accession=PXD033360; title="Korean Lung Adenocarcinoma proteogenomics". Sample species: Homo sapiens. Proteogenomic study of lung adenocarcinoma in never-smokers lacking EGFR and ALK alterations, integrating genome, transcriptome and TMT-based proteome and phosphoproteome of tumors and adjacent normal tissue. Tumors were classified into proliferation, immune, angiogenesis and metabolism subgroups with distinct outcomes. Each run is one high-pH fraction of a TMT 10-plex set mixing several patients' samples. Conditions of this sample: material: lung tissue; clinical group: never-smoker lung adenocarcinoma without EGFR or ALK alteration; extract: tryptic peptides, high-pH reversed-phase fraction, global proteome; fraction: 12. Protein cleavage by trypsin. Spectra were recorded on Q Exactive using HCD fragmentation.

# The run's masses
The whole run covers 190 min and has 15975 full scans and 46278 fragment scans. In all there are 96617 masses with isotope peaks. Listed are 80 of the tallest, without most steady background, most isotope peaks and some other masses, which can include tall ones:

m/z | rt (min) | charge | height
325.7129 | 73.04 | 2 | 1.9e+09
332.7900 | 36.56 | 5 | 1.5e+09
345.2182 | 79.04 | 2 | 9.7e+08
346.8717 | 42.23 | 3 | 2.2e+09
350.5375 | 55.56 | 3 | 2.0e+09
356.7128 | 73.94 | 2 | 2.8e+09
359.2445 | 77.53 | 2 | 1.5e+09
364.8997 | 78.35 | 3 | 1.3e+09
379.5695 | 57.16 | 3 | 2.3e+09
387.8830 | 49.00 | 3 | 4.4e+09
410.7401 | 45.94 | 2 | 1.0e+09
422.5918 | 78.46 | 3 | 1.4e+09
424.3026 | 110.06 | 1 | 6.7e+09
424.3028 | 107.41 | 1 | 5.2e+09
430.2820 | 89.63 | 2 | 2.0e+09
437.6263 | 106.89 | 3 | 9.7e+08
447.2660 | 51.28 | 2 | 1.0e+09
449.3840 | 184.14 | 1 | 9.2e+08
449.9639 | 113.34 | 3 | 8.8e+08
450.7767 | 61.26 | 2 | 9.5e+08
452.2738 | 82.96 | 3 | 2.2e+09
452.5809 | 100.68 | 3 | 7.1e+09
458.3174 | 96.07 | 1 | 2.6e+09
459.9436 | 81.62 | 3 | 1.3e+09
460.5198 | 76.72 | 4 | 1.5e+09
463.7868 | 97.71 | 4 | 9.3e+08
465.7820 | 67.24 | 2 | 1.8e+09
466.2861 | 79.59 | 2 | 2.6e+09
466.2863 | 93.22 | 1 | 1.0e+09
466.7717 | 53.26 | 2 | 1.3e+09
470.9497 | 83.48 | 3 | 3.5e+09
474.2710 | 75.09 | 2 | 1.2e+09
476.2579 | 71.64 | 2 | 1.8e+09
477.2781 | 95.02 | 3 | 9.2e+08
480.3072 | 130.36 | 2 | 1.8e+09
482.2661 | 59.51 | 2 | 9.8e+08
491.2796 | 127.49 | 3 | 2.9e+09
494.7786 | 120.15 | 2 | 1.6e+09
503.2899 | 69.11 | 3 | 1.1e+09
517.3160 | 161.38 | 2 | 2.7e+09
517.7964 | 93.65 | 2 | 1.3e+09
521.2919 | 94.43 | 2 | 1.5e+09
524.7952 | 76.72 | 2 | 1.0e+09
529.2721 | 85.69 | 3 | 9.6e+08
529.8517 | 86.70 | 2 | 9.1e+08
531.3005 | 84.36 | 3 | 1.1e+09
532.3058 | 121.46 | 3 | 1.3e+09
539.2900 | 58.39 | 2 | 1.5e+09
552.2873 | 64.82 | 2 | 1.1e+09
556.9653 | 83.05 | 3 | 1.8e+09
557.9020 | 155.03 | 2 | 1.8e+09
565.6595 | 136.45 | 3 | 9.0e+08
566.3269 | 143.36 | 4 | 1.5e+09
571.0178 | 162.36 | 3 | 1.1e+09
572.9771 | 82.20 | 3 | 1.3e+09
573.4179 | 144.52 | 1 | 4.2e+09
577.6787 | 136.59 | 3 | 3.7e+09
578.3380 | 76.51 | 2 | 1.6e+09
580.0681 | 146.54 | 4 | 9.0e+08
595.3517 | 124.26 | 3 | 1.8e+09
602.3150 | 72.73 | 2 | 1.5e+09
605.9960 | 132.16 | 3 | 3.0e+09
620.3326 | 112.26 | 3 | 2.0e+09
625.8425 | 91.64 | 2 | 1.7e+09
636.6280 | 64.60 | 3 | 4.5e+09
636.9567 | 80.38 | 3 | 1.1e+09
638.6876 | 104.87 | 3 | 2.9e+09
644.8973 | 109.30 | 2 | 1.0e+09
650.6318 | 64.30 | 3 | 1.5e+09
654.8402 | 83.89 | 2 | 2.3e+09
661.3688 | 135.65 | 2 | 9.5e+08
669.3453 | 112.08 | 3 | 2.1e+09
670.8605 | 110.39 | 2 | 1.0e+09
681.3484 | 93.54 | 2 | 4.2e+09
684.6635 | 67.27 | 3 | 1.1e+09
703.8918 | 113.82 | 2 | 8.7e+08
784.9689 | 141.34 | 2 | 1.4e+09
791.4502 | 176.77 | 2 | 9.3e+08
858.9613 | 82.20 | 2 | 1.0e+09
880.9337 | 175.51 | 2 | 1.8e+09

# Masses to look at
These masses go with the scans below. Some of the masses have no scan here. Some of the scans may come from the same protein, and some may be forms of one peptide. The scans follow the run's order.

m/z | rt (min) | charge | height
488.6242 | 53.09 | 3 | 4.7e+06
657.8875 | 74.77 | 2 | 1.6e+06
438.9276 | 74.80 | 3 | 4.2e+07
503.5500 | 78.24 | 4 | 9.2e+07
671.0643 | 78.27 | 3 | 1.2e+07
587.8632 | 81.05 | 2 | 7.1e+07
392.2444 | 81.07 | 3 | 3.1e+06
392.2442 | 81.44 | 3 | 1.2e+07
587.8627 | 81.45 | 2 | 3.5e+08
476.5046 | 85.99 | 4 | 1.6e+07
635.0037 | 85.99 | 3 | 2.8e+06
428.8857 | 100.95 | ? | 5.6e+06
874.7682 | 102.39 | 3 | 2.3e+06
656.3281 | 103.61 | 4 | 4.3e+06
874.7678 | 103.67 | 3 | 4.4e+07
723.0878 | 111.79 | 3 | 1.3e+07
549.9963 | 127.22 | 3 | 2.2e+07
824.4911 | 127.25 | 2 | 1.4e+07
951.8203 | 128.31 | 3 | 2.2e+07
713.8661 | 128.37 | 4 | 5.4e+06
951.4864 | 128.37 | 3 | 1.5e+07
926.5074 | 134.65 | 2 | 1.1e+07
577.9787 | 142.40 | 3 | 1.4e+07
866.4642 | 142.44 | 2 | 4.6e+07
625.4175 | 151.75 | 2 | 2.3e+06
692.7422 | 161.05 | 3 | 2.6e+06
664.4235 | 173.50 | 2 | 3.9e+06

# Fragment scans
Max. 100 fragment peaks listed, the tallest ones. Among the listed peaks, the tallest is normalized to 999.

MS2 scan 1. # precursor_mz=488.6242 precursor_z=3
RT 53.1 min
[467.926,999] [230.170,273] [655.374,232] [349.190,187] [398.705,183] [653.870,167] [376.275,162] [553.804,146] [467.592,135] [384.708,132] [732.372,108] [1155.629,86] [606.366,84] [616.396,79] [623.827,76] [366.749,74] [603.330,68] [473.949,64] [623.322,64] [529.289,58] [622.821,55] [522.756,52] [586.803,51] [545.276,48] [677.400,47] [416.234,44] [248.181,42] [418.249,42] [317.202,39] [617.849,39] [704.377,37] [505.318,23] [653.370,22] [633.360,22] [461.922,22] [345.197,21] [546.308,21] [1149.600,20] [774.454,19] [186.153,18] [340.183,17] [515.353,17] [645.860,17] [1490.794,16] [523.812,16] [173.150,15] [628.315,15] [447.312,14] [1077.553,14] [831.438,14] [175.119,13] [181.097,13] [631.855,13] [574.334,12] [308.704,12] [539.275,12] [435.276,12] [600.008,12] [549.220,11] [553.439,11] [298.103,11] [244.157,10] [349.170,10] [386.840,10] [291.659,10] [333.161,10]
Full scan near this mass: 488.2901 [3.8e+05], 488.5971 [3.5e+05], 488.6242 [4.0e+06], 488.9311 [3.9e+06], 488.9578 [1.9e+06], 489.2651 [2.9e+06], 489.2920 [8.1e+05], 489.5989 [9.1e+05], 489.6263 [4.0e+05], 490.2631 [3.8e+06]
Peak labels: 376.275 y1, 366.749 y4^2, 523.812 y7^2, 574.334 y8^2, 317.202 b1, 418.249 b2, 546.308 b3, 603.330 b4, 732.372 b5, 831.438 b6, 515.353 y2-NH3, 616.396 y3-NH3, 308.704 y3-NH3^2, 704.377 a5, 230.170 intact tag
Suggested sequence: [TMT6plex]-STQGEVTRK[TMT6plex]
Certainty: confident, 99%
Source protein: Intercellular adhesion molecule 1 (ICAM1, P05362)

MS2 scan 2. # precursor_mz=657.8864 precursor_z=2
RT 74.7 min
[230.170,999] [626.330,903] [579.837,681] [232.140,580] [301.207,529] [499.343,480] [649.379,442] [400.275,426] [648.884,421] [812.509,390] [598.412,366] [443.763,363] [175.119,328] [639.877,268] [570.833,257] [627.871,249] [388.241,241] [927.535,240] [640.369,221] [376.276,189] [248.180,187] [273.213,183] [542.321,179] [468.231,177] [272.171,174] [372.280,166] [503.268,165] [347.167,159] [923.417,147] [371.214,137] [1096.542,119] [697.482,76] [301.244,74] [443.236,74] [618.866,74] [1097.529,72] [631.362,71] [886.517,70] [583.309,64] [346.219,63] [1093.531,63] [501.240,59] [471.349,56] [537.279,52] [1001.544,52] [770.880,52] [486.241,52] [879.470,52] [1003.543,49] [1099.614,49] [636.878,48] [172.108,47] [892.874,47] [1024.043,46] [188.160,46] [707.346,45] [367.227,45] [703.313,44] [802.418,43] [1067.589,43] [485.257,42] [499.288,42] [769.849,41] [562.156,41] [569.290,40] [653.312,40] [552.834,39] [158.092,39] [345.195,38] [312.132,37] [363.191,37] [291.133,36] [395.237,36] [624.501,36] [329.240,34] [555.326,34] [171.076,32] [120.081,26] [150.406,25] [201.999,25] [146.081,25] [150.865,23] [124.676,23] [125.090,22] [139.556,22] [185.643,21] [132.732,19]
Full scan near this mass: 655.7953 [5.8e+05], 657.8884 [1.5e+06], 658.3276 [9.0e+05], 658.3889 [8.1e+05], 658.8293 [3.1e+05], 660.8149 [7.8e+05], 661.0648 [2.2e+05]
Peak labels: 175.119 y1, 232.140 y2, 388.241 y3, 503.268 y4, 301.207 b1, 400.275 b2, 499.343 b3, 598.412 b4, 697.482 b5, 812.509 b6, 927.535 b7, 542.321 b8^2, 570.833 b9^2, 158.092 y1-NH3, 371.214 y3-NH3, 485.257 y4-H2O, 486.241 y4-NH3, 273.213 a1, 372.280 a2, 471.349 a3, 648.884 p-H2O^2, 649.379 p-NH3^2, 230.170 intact tag
Suggested sequence: [TMT6plex]-AVVVVDDRGR
Certainty: confident, 99%
Source protein: Paraspeckle component 1 (PSPC1, Q8WXF1)

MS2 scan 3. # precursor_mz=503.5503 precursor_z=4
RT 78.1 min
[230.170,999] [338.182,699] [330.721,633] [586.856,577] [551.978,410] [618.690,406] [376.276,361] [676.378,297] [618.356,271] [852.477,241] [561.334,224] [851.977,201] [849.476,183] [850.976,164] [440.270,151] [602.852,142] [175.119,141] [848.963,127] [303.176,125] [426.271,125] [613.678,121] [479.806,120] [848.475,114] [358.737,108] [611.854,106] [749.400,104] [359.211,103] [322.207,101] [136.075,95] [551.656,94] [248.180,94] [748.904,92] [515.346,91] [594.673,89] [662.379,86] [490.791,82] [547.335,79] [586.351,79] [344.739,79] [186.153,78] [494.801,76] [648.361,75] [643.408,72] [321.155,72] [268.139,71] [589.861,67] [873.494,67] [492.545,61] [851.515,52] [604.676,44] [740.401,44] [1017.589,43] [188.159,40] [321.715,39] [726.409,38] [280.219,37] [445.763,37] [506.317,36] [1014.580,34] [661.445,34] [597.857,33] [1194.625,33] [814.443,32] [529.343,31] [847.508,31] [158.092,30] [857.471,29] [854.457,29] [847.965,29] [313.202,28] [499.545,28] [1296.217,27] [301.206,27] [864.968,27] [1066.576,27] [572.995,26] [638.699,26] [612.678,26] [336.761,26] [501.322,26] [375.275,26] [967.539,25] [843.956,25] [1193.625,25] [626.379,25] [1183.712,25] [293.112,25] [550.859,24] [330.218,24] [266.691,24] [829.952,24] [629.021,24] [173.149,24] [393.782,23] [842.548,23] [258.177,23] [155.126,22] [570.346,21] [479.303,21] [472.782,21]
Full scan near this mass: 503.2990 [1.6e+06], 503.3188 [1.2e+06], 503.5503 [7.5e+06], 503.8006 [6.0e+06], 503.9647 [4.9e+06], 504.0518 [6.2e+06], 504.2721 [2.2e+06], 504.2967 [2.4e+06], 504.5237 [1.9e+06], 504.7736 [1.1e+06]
Peak labels: 376.276 y1, 266.691 y2^2, 330.721 y3^2, 445.763 y5^2, 648.361 y8^2, 551.656 y9^3, 359.211 b1, 358.737 b2^2, 440.270 b3^2, 561.334 b5^2, 611.854 b6^2, 676.378 b7^2, 740.401 b8^2, 515.346 y2-NH3, 258.177 y2-NH3^2, 643.408 y3-NH3, 322.207 y3-NH3^2, 873.494 y5-NH3, 602.852 b6-H2O^2, 136.075 Imm-Y, 230.170 intact tag
Suggested sequence: [TMT6plex]-EK[TMT6plex]YEITEQRK[TMT6plex]
Certainty: confident, 99%
Source protein: Large ribosomal subunit protein eL6 (RPL6, Q02878)

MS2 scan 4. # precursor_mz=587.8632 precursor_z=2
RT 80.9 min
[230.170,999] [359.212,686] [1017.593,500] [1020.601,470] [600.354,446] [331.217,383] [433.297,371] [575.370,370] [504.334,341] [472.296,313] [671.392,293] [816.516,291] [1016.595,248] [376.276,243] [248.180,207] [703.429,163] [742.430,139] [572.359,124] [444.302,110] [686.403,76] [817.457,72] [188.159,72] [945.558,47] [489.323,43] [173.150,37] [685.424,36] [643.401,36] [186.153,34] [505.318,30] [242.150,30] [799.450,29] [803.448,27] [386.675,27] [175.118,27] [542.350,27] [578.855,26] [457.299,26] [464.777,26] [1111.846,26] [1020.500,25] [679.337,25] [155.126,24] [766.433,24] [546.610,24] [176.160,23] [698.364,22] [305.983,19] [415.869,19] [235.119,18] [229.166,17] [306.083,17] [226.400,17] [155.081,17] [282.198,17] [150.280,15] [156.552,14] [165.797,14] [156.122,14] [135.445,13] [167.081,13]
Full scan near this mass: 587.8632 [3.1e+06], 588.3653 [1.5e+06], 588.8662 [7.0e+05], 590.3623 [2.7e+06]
Peak labels: 376.276 y1, 433.297 y2, 504.334 y3, 575.370 y4, 703.429 y5, 816.516 y6, 359.212 b1, 472.296 b2, 600.354 b3, 671.392 b4, 742.430 b5, 799.450 b6, 686.403 y5-NH3, 331.217 a1, 444.302 a2, 572.359 a3, 643.401 a4, 578.855 p-H2O^2, 242.150 int. LQ, 230.170 intact tag
Suggested sequence: [TMT6plex]-ELQAAGK[TMT6plex]
Certainty: confident, 99%
Source protein: Glucose-6-phosphate isomerase (GPI, P06744)

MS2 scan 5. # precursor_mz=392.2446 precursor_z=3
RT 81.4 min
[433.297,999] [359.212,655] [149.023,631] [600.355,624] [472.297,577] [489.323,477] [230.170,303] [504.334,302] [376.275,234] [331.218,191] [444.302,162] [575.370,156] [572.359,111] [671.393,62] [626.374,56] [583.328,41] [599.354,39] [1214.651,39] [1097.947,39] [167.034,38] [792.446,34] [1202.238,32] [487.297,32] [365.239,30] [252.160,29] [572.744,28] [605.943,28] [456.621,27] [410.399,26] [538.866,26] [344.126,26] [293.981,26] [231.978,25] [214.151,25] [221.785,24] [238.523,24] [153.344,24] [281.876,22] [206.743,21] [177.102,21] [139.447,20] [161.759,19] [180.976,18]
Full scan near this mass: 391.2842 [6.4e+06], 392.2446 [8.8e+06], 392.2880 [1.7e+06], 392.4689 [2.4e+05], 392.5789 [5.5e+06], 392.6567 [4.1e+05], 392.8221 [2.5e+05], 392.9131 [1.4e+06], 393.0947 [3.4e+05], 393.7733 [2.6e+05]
The same neutral mass as scan 4, in a different charge state. Shared peaks include that scan's b1, b2, b3, b4, y1, y2, y3 and y4.
Peak labels: 376.275 y1, 433.297 y2, 504.334 y3, 575.370 y4, 359.212 b1, 472.297 b2, 600.355 b3, 671.393 b4, 583.328 b3-NH3, 331.218 a1, 444.302 a2, 572.359 a3, 230.170 intact tag
Suggested sequence: [TMT6plex]-ELQAAGK[TMT6plex]
Certainty: confident, 99%
Source protein: Glucose-6-phosphate isomerase (GPI, P06744)

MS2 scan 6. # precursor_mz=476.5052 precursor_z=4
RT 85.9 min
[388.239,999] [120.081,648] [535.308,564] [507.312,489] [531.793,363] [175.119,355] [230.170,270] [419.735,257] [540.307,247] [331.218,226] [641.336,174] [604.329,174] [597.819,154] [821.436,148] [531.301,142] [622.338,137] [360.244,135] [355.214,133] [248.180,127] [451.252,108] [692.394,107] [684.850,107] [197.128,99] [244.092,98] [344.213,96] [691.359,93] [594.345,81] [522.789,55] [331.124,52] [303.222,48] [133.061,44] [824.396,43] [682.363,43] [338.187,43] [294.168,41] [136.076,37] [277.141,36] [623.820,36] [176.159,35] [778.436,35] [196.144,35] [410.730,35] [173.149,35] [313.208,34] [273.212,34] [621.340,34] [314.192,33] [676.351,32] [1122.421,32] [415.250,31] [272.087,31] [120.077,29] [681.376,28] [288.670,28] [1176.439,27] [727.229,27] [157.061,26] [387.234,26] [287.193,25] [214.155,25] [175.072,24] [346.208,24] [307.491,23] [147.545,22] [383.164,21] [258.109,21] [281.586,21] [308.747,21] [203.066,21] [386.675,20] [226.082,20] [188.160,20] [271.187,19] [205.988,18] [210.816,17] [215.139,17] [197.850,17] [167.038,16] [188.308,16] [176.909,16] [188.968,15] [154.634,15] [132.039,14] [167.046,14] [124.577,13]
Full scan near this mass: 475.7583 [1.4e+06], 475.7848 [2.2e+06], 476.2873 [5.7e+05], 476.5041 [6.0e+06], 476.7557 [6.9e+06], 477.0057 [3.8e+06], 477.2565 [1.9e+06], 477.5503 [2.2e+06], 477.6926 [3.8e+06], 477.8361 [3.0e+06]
Peak labels: 175.119 y1, 355.214 y5^2, 419.735 y6^2, 540.307 y8^2, 597.819 y9^2, 641.336 y10^2, 684.850 y11^2, 331.218 b1, 388.239 b2, 535.308 b3, 622.338 b4, 824.396 b6, 313.208 y2-H2O, 314.192 y2-NH3, 451.252 y3-NH3, 692.394 y5-NH3, 821.436 y6-NH3, 410.730 y6-H2O^2, 531.301 y8-H2O^2, 531.793 y8-NH3^2, 604.329 b4-H2O, 691.359 b5-H2O, 303.222 a1, 360.244 a2, 507.312 a3, 594.345 a4, 157.061 int. SS-H2O, 175.072 int. SS, 203.066 int. SD, 244.092 int. DQ, 258.109 int. EQ, 294.168 int. HR, 331.124 int. SDQ, 120.081 Imm-F, 230.170 intact tag
Suggested sequence: [TMT6plex]-TGFSSDQIEQLHRR
Certainty: confident, 99%
Source protein: Calcineurin B homologous protein 3 (TESC, Q96BS2)

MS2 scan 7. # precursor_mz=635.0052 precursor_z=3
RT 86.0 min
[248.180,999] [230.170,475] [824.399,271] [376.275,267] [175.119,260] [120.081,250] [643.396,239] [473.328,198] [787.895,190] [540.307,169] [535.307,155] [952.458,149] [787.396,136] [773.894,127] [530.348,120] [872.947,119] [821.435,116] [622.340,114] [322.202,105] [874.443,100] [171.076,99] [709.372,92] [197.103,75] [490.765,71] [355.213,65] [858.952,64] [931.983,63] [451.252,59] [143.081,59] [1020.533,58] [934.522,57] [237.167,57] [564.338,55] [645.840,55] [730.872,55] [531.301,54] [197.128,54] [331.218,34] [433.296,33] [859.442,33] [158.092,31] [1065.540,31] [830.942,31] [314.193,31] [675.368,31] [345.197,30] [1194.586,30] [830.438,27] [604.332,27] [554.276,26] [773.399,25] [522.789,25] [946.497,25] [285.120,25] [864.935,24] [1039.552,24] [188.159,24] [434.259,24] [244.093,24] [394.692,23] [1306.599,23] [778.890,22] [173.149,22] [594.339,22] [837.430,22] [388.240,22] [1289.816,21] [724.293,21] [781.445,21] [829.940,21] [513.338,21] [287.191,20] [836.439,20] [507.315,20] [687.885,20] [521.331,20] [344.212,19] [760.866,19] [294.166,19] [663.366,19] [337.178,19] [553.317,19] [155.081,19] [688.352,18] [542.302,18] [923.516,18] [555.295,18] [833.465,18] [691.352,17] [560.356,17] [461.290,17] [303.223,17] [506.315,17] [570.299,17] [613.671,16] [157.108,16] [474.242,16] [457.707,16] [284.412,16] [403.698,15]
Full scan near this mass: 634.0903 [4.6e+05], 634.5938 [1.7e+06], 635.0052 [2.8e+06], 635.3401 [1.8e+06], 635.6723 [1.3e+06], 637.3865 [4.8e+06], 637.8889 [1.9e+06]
The same neutral mass as scan 6, at another charge and at about the same time. The peaks in common include that scan's b1, b2, b3, b4, b6, y1, y5^2 and y8^2.
Peak labels: 175.119 y1, 355.213 y5^2, 540.307 y8^2, 331.218 b1, 388.240 b2, 535.307 b3, 622.340 b4, 709.372 b5, 824.399 b6, 952.458 b7, 1065.540 b8, 1194.586 b9, 157.108 y1-H2O, 158.092 y1-NH3, 314.193 y2-NH3, 451.252 y3-NH3, 564.338 y4-NH3, 821.435 y6-NH3, 934.522 y7-NH3, 531.301 y8-H2O^2, 604.332 b4-H2O, 303.223 a1, 507.315 a3, 120.081 Imm-F, 230.170 intact tag
Suggested sequence: [TMT6plex]-TGFSSDQIEQLHRR
Certainty: confident, 99%
Source protein: Calcineurin B homologous protein 3 (TESC, Q96BS2)

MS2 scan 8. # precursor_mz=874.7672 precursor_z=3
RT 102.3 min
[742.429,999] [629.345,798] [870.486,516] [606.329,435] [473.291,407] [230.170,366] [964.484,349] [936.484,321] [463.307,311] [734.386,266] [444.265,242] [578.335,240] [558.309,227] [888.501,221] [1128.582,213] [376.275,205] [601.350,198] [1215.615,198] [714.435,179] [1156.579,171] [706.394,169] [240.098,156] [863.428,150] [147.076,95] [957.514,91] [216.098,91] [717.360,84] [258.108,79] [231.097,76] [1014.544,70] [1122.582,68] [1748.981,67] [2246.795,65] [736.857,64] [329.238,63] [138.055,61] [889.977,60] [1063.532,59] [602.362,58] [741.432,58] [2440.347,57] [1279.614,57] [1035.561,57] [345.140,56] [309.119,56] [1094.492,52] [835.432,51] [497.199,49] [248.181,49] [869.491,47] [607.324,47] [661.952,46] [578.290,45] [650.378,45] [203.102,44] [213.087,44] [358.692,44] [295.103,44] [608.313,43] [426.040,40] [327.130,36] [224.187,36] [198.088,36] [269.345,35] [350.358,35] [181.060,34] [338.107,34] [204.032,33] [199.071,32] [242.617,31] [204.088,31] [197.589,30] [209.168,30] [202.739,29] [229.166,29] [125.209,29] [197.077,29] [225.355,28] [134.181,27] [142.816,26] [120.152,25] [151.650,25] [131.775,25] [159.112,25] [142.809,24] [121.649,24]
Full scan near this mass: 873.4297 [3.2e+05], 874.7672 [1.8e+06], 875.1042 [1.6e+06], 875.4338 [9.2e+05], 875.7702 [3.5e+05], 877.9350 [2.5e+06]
Peak labels: -
Suggested sequence: no confident match

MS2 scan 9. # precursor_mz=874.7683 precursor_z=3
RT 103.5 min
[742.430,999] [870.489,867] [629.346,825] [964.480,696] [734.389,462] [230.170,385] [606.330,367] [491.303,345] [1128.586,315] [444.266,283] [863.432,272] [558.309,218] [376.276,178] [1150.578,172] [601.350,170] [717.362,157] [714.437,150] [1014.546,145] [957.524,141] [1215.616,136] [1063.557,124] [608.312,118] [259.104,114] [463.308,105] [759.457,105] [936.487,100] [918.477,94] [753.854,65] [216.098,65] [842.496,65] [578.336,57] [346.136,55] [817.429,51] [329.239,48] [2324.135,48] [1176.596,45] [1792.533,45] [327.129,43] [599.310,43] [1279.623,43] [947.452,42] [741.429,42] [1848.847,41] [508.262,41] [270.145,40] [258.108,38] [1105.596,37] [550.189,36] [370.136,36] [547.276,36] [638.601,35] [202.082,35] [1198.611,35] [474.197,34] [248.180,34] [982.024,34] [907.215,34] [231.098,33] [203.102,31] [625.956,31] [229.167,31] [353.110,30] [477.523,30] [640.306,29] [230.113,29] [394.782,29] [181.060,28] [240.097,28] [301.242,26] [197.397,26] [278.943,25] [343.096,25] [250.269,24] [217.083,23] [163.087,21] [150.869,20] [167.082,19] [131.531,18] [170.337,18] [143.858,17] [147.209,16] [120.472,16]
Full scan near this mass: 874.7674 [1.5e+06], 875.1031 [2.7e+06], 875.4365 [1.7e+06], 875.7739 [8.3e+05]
Peak labels: 376.276 y1, 491.303 y2, 606.330 y3, 734.389 y4, 863.432 y5, 964.480 y6, 1063.557 y7, 1150.578 y8, 1279.623 y9, 329.239 b1, 444.266 b2, 558.309 b3, 629.346 b4, 742.430 b5, 870.489 b6, 957.524 b7, 1014.546 b8, 1128.586 b9, 1215.616 b10, 717.362 y4-NH3, 947.452 y6-NH3, 301.242 a1, 601.350 a4, 714.437 a5, 842.496 a6, 202.082 int. NS, 203.102 int. TE-CO, 216.098 int. QS, 217.083 int. ES, 230.113 int. QE-CO, 231.098 int. TE, 240.097 int. QE-H2O, 258.108 int. QE, 259.104 int. SGN, 346.136 int. SGNS, 230.170 intact tag
Suggested sequence: [TMT6plex]-VDNALQSGNSQESVTEQDS[Formyl]K[TMT6plex]
Certainty: probable, 90%
Source protein: Immunoglobulin kappa light chain (P0DOX7) (or a close relative)

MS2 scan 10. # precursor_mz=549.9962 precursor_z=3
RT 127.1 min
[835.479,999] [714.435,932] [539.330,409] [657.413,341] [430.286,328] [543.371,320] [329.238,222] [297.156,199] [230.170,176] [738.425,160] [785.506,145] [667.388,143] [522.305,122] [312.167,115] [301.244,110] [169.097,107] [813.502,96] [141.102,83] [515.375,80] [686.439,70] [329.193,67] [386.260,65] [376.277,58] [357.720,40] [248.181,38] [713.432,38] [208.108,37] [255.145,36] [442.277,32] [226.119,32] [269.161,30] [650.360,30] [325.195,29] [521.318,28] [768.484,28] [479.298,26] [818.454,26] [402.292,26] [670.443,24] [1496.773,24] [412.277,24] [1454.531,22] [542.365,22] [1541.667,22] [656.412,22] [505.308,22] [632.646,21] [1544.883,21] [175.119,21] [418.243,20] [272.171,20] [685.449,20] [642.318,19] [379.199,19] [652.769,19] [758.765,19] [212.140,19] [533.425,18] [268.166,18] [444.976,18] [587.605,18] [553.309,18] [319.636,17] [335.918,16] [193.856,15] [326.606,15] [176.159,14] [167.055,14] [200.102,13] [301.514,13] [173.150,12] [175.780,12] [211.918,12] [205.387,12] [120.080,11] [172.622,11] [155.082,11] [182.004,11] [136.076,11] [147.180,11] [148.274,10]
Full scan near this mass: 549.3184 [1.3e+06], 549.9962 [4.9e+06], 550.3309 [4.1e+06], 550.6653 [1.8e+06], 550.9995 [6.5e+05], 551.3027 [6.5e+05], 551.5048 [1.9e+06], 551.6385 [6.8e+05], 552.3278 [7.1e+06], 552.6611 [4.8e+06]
Peak labels: 175.119 y1, 272.171 y2, 329.193 y3, 442.277 y4, 539.330 y5, 667.388 y6, 738.425 y7, 835.479 y8, 418.243 y8^2, 553.309 y11^2, 329.238 b1, 430.286 b2, 543.371 b3, 657.413 b4, 714.435 b5, 813.502 b6, 255.145 y2-NH3, 312.167 y3-NH3, 522.305 y5-NH3, 650.360 y6-NH3, 818.454 y8-NH3, 412.277 b2-H2O, 301.244 a1, 402.292 a2, 515.375 a3, 686.439 a5, 785.506 a6, 141.102 int. PA-CO, 155.082 int. GP, 169.097 int. PA, 200.102 int. AQ, 226.119 int. QP, 268.166 int. VPA, 297.156 int. PAQ, 230.170 intact tag
Suggested sequence: [TMT6plex]-VTLNGVPAQPLGPR
Certainty: confident, 99%
Source protein: Intercellular adhesion molecule 1 (ICAM1, P05362)

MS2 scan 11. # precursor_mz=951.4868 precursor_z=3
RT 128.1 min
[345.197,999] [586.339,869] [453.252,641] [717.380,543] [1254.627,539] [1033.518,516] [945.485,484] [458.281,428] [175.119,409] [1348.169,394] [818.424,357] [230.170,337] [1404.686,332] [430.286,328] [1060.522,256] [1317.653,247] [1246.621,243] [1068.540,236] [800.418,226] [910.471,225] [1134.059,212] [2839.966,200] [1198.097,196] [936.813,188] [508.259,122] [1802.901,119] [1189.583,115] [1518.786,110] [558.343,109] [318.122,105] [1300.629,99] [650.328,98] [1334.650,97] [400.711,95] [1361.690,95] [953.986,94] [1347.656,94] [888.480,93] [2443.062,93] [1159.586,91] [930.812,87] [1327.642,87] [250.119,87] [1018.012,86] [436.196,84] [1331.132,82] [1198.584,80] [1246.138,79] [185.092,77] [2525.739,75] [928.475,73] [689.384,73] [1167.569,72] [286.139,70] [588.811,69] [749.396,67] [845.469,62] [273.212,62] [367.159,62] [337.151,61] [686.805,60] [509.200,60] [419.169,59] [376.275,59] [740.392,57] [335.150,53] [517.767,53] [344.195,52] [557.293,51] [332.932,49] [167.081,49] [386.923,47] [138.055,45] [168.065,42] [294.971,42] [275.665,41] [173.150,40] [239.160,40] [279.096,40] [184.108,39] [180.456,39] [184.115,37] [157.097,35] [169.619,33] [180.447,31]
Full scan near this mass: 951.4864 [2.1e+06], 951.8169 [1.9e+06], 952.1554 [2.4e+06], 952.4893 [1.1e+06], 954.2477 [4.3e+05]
Peak labels: 175.119 y1, 335.150 y2, 436.196 y3, 650.328 y5, 749.396 y6, 453.252 y7^2, 588.811 y10^2, 910.471 y17^2, 953.986 y18^2, 1018.012 y19^2, 1068.540 y20^2, 1134.059 y21^2, 1198.097 y22^2, 1254.627 y23^2, 345.197 b1, 458.281 b2, 586.339 b3, 717.380 b4, 818.424 b5, 1033.518 b7, 318.122 y2-NH3, 419.169 y3-NH3, 888.480 y7-NH3, 1060.522 y9-NH3, 1159.586 y10-NH3, 1246.621 y11-NH3, 1317.653 y12-NH3, 1404.686 y13-NH3, 1802.901 y17-NH3, 1189.583 y22-NH3^2, 800.418 b5-H2O, 928.475 b6-H2O, 1300.629 b10-H2O, 430.286 a2, 558.343 a3, 689.384 a4, 945.485 p-H2O^3, 157.097 int. VG, 167.081 int. SP-H2O, 185.092 int. SP, 286.139 int. PST, 557.293 int. PSTLSA, 230.170 intact tag
Suggested sequence: [TMT6plex]-DIQMTQSPSTLSASVGDRVTITC[Carbamidomethyl]R
Certainty: confident, 99%
Source protein: Immunoglobulin kappa light chain (P0DOX7) (or a close relative)

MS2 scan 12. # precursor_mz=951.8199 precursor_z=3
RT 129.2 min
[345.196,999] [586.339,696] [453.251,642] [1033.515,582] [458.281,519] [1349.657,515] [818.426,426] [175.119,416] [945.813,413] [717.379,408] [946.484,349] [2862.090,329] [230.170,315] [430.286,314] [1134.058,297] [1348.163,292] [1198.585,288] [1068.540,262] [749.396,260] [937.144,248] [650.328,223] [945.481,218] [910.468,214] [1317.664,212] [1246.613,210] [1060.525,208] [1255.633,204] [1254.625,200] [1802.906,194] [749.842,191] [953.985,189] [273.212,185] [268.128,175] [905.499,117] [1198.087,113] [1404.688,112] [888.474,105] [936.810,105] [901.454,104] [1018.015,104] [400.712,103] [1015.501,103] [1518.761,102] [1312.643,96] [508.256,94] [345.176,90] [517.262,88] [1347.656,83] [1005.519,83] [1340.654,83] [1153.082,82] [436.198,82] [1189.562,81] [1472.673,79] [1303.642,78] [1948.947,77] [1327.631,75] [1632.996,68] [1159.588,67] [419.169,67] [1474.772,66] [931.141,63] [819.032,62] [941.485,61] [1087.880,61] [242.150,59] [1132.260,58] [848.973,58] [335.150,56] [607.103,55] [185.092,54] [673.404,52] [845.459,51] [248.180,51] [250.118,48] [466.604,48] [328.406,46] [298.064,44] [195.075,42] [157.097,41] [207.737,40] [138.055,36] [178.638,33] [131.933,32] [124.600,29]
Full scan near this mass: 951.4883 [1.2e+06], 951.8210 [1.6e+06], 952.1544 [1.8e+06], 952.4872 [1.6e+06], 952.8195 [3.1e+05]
Peak labels: 175.119 y1, 335.150 y2, 436.198 y3, 650.328 y5, 749.396 y6, 905.499 y7, 453.251 y7^2, 910.468 y17^2, 953.985 y18^2, 1018.015 y19^2, 1068.540 y20^2, 1134.058 y21^2, 1198.087 y22^2, 1254.625 y23^2, 345.196 b1, 458.281 b2, 586.339 b3, 717.379 b4, 818.426 b5, 946.484 b6, 1033.515 b7, 1518.761 b12, 419.169 y3-NH3, 888.474 y7-NH3, 1060.525 y9-NH3, 1159.588 y10-NH3, 1246.613 y11-NH3, 1317.664 y12-NH3, 1404.688 y13-NH3, 1802.906 y17-NH3, 1015.501 b7-H2O, 430.286 a2, 1005.519 a7, 945.481 p-H2O^3, 945.813 p-NH3^3, 157.097 int. VG, 185.092 int. SP, 242.150 int. IQ, 345.176 int. SASV, 230.170 intact tag, 1198.585 y22^2 M+1
Suggested sequence: [TMT6plex]-DIQMTQSPSTLSASVGDRVTITC[Carbamidomethyl]R selected as M+1
Certainty: confident, 99%
Source protein: Immunoglobulin kappa light chain (P0DOX7) (or a close relative)

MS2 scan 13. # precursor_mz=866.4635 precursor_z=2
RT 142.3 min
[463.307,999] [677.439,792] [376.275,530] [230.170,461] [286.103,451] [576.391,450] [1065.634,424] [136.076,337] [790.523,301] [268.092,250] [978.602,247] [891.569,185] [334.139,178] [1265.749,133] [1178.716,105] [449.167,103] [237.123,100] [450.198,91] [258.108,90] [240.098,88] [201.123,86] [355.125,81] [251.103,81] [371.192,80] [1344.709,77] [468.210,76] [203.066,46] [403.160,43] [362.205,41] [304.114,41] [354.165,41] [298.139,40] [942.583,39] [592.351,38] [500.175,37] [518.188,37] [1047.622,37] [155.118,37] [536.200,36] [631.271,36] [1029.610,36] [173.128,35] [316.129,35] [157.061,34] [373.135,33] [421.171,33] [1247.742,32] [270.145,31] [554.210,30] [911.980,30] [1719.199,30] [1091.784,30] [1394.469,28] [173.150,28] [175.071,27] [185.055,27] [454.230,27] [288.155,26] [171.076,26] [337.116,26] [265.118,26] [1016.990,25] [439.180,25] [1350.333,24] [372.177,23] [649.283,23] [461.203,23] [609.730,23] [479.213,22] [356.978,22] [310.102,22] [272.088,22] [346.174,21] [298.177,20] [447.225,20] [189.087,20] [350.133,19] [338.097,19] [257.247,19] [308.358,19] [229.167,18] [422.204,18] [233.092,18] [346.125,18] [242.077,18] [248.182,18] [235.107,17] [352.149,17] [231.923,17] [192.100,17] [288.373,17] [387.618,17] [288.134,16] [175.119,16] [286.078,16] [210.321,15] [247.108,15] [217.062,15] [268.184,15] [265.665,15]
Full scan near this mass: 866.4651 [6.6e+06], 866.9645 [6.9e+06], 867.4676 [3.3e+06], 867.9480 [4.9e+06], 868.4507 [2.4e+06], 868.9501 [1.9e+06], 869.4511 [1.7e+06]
Peak labels: 376.275 y1, 463.307 y2, 576.391 y3, 677.439 y4, 790.523 y5, 891.569 y6, 978.602 y7, 1065.634 y8, 1178.716 y9, 1265.749 y10, 203.066 b2, 304.114 b3, 554.210 b5, 1047.622 y8-H2O, 1247.742 y10-H2O, 185.055 b2-H2O, 286.103 b3-H2O, 449.167 b4-H2O, 536.200 b5-H2O, 649.283 b6-H2O, 175.071 a2, 171.076 int. ST-H2O, 173.128 int. SL-CO, 189.087 int. ST, 201.123 int. SL, 233.092 int. YS-H2O, 237.123 int. TY-CO, 247.108 int. TY-H2O, 251.103 int. YS, 265.118 int. TY, 270.145 int. SLS-H2O, 288.155 int. SLS, 334.139 int. STY-H2O, 352.149 int. STY, 439.180 int. STYS, 136.076 Imm-Y, 230.170 intact tag
Suggested sequence: DSTYSLSSTLTLSK[TMT6plex]
Certainty: confident, 99%
Source protein: Immunoglobulin kappa light chain (P0DOX7) (or a close relative)

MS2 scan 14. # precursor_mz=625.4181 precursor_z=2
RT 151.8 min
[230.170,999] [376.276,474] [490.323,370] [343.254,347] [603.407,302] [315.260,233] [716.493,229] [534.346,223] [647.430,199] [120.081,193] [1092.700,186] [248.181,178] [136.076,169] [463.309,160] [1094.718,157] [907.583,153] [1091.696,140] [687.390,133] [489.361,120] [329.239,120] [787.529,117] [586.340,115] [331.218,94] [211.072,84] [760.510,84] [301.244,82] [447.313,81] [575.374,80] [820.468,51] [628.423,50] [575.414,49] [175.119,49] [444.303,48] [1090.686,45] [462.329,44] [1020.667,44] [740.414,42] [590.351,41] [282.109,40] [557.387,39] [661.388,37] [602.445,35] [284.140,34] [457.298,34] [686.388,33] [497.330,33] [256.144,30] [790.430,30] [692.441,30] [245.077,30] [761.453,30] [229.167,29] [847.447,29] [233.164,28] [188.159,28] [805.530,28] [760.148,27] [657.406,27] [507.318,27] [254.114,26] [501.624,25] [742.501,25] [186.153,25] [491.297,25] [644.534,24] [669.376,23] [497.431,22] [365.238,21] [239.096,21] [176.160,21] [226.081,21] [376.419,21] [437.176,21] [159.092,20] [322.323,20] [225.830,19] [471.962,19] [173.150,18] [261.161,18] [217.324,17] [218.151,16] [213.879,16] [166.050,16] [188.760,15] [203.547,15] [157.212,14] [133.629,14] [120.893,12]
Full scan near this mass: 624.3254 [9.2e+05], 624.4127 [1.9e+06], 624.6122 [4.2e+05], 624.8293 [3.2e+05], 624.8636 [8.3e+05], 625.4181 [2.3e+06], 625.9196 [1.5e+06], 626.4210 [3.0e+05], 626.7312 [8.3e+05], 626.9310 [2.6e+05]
Peak labels: 376.276 y1, 463.309 y2, 534.346 y3, 647.430 y4, 760.510 y5, 907.583 y6, 343.254 b1, 490.323 b2, 603.407 b3, 716.493 b4, 787.529 b5, 742.501 y5-H2O, 315.260 a1, 462.329 a2, 575.414 a3, 233.164 int. FI-CO, 261.161 int. FI, 120.081 Imm-F, 230.170 intact tag
Suggested sequence: [TMT6plex]-LFIIASK[TMT6plex]
Certainty: likely, 80%
Runners-up: [TMT6plex]-IFLIASK[TMT6plex] [unlikely, 15%]
The sequence fits with Ile and with Leu.
Source protein: Glucose-6-phosphate isomerase (GPI, P06744) (or a close relative)

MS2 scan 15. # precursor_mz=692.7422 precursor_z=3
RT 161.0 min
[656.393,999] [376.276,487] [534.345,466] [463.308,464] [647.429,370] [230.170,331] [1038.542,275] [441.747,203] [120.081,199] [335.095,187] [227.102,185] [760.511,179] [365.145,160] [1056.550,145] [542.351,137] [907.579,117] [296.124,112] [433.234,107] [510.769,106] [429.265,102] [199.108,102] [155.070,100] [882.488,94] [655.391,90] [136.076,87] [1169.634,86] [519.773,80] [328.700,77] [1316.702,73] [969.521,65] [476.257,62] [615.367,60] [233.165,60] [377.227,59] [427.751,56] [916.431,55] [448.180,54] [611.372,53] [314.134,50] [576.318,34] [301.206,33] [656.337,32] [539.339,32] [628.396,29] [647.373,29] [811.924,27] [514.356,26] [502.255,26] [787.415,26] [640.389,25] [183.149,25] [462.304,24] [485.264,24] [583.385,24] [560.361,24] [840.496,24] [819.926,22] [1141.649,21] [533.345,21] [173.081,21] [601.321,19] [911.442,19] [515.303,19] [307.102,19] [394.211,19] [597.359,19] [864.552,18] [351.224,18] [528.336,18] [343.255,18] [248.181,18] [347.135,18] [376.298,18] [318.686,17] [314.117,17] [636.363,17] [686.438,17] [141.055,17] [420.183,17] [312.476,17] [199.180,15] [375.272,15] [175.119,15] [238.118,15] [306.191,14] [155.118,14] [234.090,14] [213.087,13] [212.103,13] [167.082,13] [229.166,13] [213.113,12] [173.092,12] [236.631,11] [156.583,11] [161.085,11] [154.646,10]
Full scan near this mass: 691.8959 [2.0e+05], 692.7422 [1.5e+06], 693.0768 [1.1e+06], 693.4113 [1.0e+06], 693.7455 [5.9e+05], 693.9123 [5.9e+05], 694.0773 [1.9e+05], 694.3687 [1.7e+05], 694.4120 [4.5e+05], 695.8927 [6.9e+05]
Peak labels: 376.276 y1, 463.308 y2, 534.345 y3, 647.429 y4, 760.511 y5, 907.579 y6, 301.206 b1, 429.265 b2, 542.351 b3, 656.393 b4, 882.488 b6, 969.521 b7, 1056.550 b8, 1169.634 b9, 1316.702 b10, 1038.542 b8-H2O, 514.356 a3, 628.396 a4, 199.108 int. PE-CO, 212.103 int. NP, 227.102 int. PE, 296.124 int. PES-H2O, 314.134 int. PES, 120.081 Imm-F, 230.170 intact tag
Suggested sequence: [TMT6plex]-AQLNPESSLFIIASK[TMT6plex]
Certainty: confident, 99%
Source protein: Glucose-6-phosphate isomerase (GPI, P06744)

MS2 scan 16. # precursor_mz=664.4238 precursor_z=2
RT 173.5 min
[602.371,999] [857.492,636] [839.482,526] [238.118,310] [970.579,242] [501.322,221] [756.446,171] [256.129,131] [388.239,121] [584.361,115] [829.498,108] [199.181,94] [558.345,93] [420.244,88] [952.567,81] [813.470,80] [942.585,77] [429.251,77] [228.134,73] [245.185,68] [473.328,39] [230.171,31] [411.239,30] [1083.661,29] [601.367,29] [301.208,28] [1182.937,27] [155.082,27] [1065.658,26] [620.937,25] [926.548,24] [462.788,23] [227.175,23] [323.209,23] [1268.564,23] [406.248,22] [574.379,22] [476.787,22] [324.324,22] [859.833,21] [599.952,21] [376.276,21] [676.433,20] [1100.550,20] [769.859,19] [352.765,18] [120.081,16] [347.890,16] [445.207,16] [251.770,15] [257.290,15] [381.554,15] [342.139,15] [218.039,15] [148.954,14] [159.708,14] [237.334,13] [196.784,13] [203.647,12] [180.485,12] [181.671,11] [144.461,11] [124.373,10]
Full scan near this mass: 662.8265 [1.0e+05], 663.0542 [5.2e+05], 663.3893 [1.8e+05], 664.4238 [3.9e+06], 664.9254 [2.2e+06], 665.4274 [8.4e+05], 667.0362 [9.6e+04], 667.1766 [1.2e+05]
Peak labels: 245.185 y2, 301.208 b1, 388.239 b2, 501.322 b3, 602.371 b4, 756.446 b6, 857.492 b7, 970.579 b8, 1083.661 b9, 227.175 y2-H2O, 584.361 b4-H2O, 839.482 b7-H2O, 952.567 b8-H2O, 1065.658 b9-H2O, 473.328 a3, 574.379 a4, 829.498 a7, 942.585 a8, 155.082 int. PG, 238.118 int. TPG-H2O, 256.129 int. TPG, 230.171 intact tag
Suggested sequence: [TMT6plex]-ASITPGTILII
Certainty: confident, 99%
Source protein: Large ribosomal subunit protein eL6 (RPL6, Q02878)

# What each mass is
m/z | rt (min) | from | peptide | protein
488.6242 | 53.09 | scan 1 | [TMT6plex]-STQGEVTRK[TMT6plex] | ICAM1
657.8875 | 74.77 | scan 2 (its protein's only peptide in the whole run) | [TMT6plex]-AVVVVDDRGR | PSPC1 (rests on one peptide)
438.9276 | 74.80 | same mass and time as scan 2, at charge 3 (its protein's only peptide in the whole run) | [TMT6plex]-AVVVVDDRGR | PSPC1 (rests on one peptide)
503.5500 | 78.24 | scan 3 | [TMT6plex]-EK[TMT6plex]YEITEQRK[TMT6plex] | RPL6
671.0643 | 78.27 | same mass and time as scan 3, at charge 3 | [TMT6plex]-EK[TMT6plex]YEITEQRK[TMT6plex] | RPL6
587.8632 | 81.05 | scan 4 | [TMT6plex]-ELQAAGK[TMT6plex] | GPI
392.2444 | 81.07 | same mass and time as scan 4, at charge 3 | [TMT6plex]-ELQAAGK[TMT6plex] | GPI
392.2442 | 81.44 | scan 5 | [TMT6plex]-ELQAAGK[TMT6plex] | GPI
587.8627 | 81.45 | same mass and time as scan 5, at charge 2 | [TMT6plex]-ELQAAGK[TMT6plex] | GPI
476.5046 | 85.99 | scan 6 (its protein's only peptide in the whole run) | [TMT6plex]-TGFSSDQIEQLHRR | TESC (rests on one peptide)
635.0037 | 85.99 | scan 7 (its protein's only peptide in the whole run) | [TMT6plex]-TGFSSDQIEQLHRR | TESC (rests on one peptide)
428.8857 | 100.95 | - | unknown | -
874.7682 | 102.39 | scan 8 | unknown | -
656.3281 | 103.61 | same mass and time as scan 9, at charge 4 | [TMT6plex]-VDNALQSGNSQESVTEQDS[Formyl]K[TMT6plex] | Immunoglobulin kappa light chain (P0DOX7) (or a close relative)
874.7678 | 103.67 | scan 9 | [TMT6plex]-VDNALQSGNSQESVTEQDS[Formyl]K[TMT6plex] | Immunoglobulin kappa light chain (P0DOX7) (or a close relative)
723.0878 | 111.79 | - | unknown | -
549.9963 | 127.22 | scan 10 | [TMT6plex]-VTLNGVPAQPLGPR | ICAM1
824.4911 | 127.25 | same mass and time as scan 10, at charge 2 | [TMT6plex]-VTLNGVPAQPLGPR | ICAM1
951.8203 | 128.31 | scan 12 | [TMT6plex]-DIQMTQSPSTLSASVGDRVTITC[Carbamidomethyl]R selected as M+1 | Immunoglobulin kappa light chain (P0DOX7) (or a close relative)
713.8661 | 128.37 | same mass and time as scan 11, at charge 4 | [TMT6plex]-DIQMTQSPSTLSASVGDRVTITC[Carbamidomethyl]R | Immunoglobulin kappa light chain (P0DOX7) (or a close relative)
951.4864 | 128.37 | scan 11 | [TMT6plex]-DIQMTQSPSTLSASVGDRVTITC[Carbamidomethyl]R | Immunoglobulin kappa light chain (P0DOX7) (or a close relative)
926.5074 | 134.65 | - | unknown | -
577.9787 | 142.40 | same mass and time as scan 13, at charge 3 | DSTYSLSSTLTLSK[TMT6plex] | Immunoglobulin kappa light chain (P0DOX7) (or a close relative)
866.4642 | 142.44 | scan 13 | DSTYSLSSTLTLSK[TMT6plex] | Immunoglobulin kappa light chain (P0DOX7) (or a close relative)
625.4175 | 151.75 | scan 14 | [TMT6plex]-LFIIASK[TMT6plex] (I or L uncertain) | GPI (or a close relative)
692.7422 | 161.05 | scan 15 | [TMT6plex]-AQLNPESSLFIIASK[TMT6plex] | GPI
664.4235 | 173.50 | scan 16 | [TMT6plex]-ASITPGTILII | RPL6

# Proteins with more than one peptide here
- Scans 1 and 10: 2 peptides of Intercellular adhesion molecule 1 (ICAM1, P05362). These scans cover residues 340-353 and 461-469 of its 532 residues.
- Scans 3 and 16: 2 peptides of Large ribosomal subunit protein eL6 (RPL6, Q02878). These scans cover residues 142-152 and 238-247 of its 288 residues.
- Scans 4, 5, 14 and 15: 3 peptides of Glucose-6-phosphate isomerase (GPI, P06744). These scans cover residues 197-211 and 448-454 of its 558 residues. 1 of the peptides could also come from a close relative.
- Scans 9, 11, 12 and 13: 3 peptides of Immunoglobulin kappa light chain (P0DOX7). These scans cover residues 1-24 and 150-183 of its 214 residues. Each could also come from a close relative.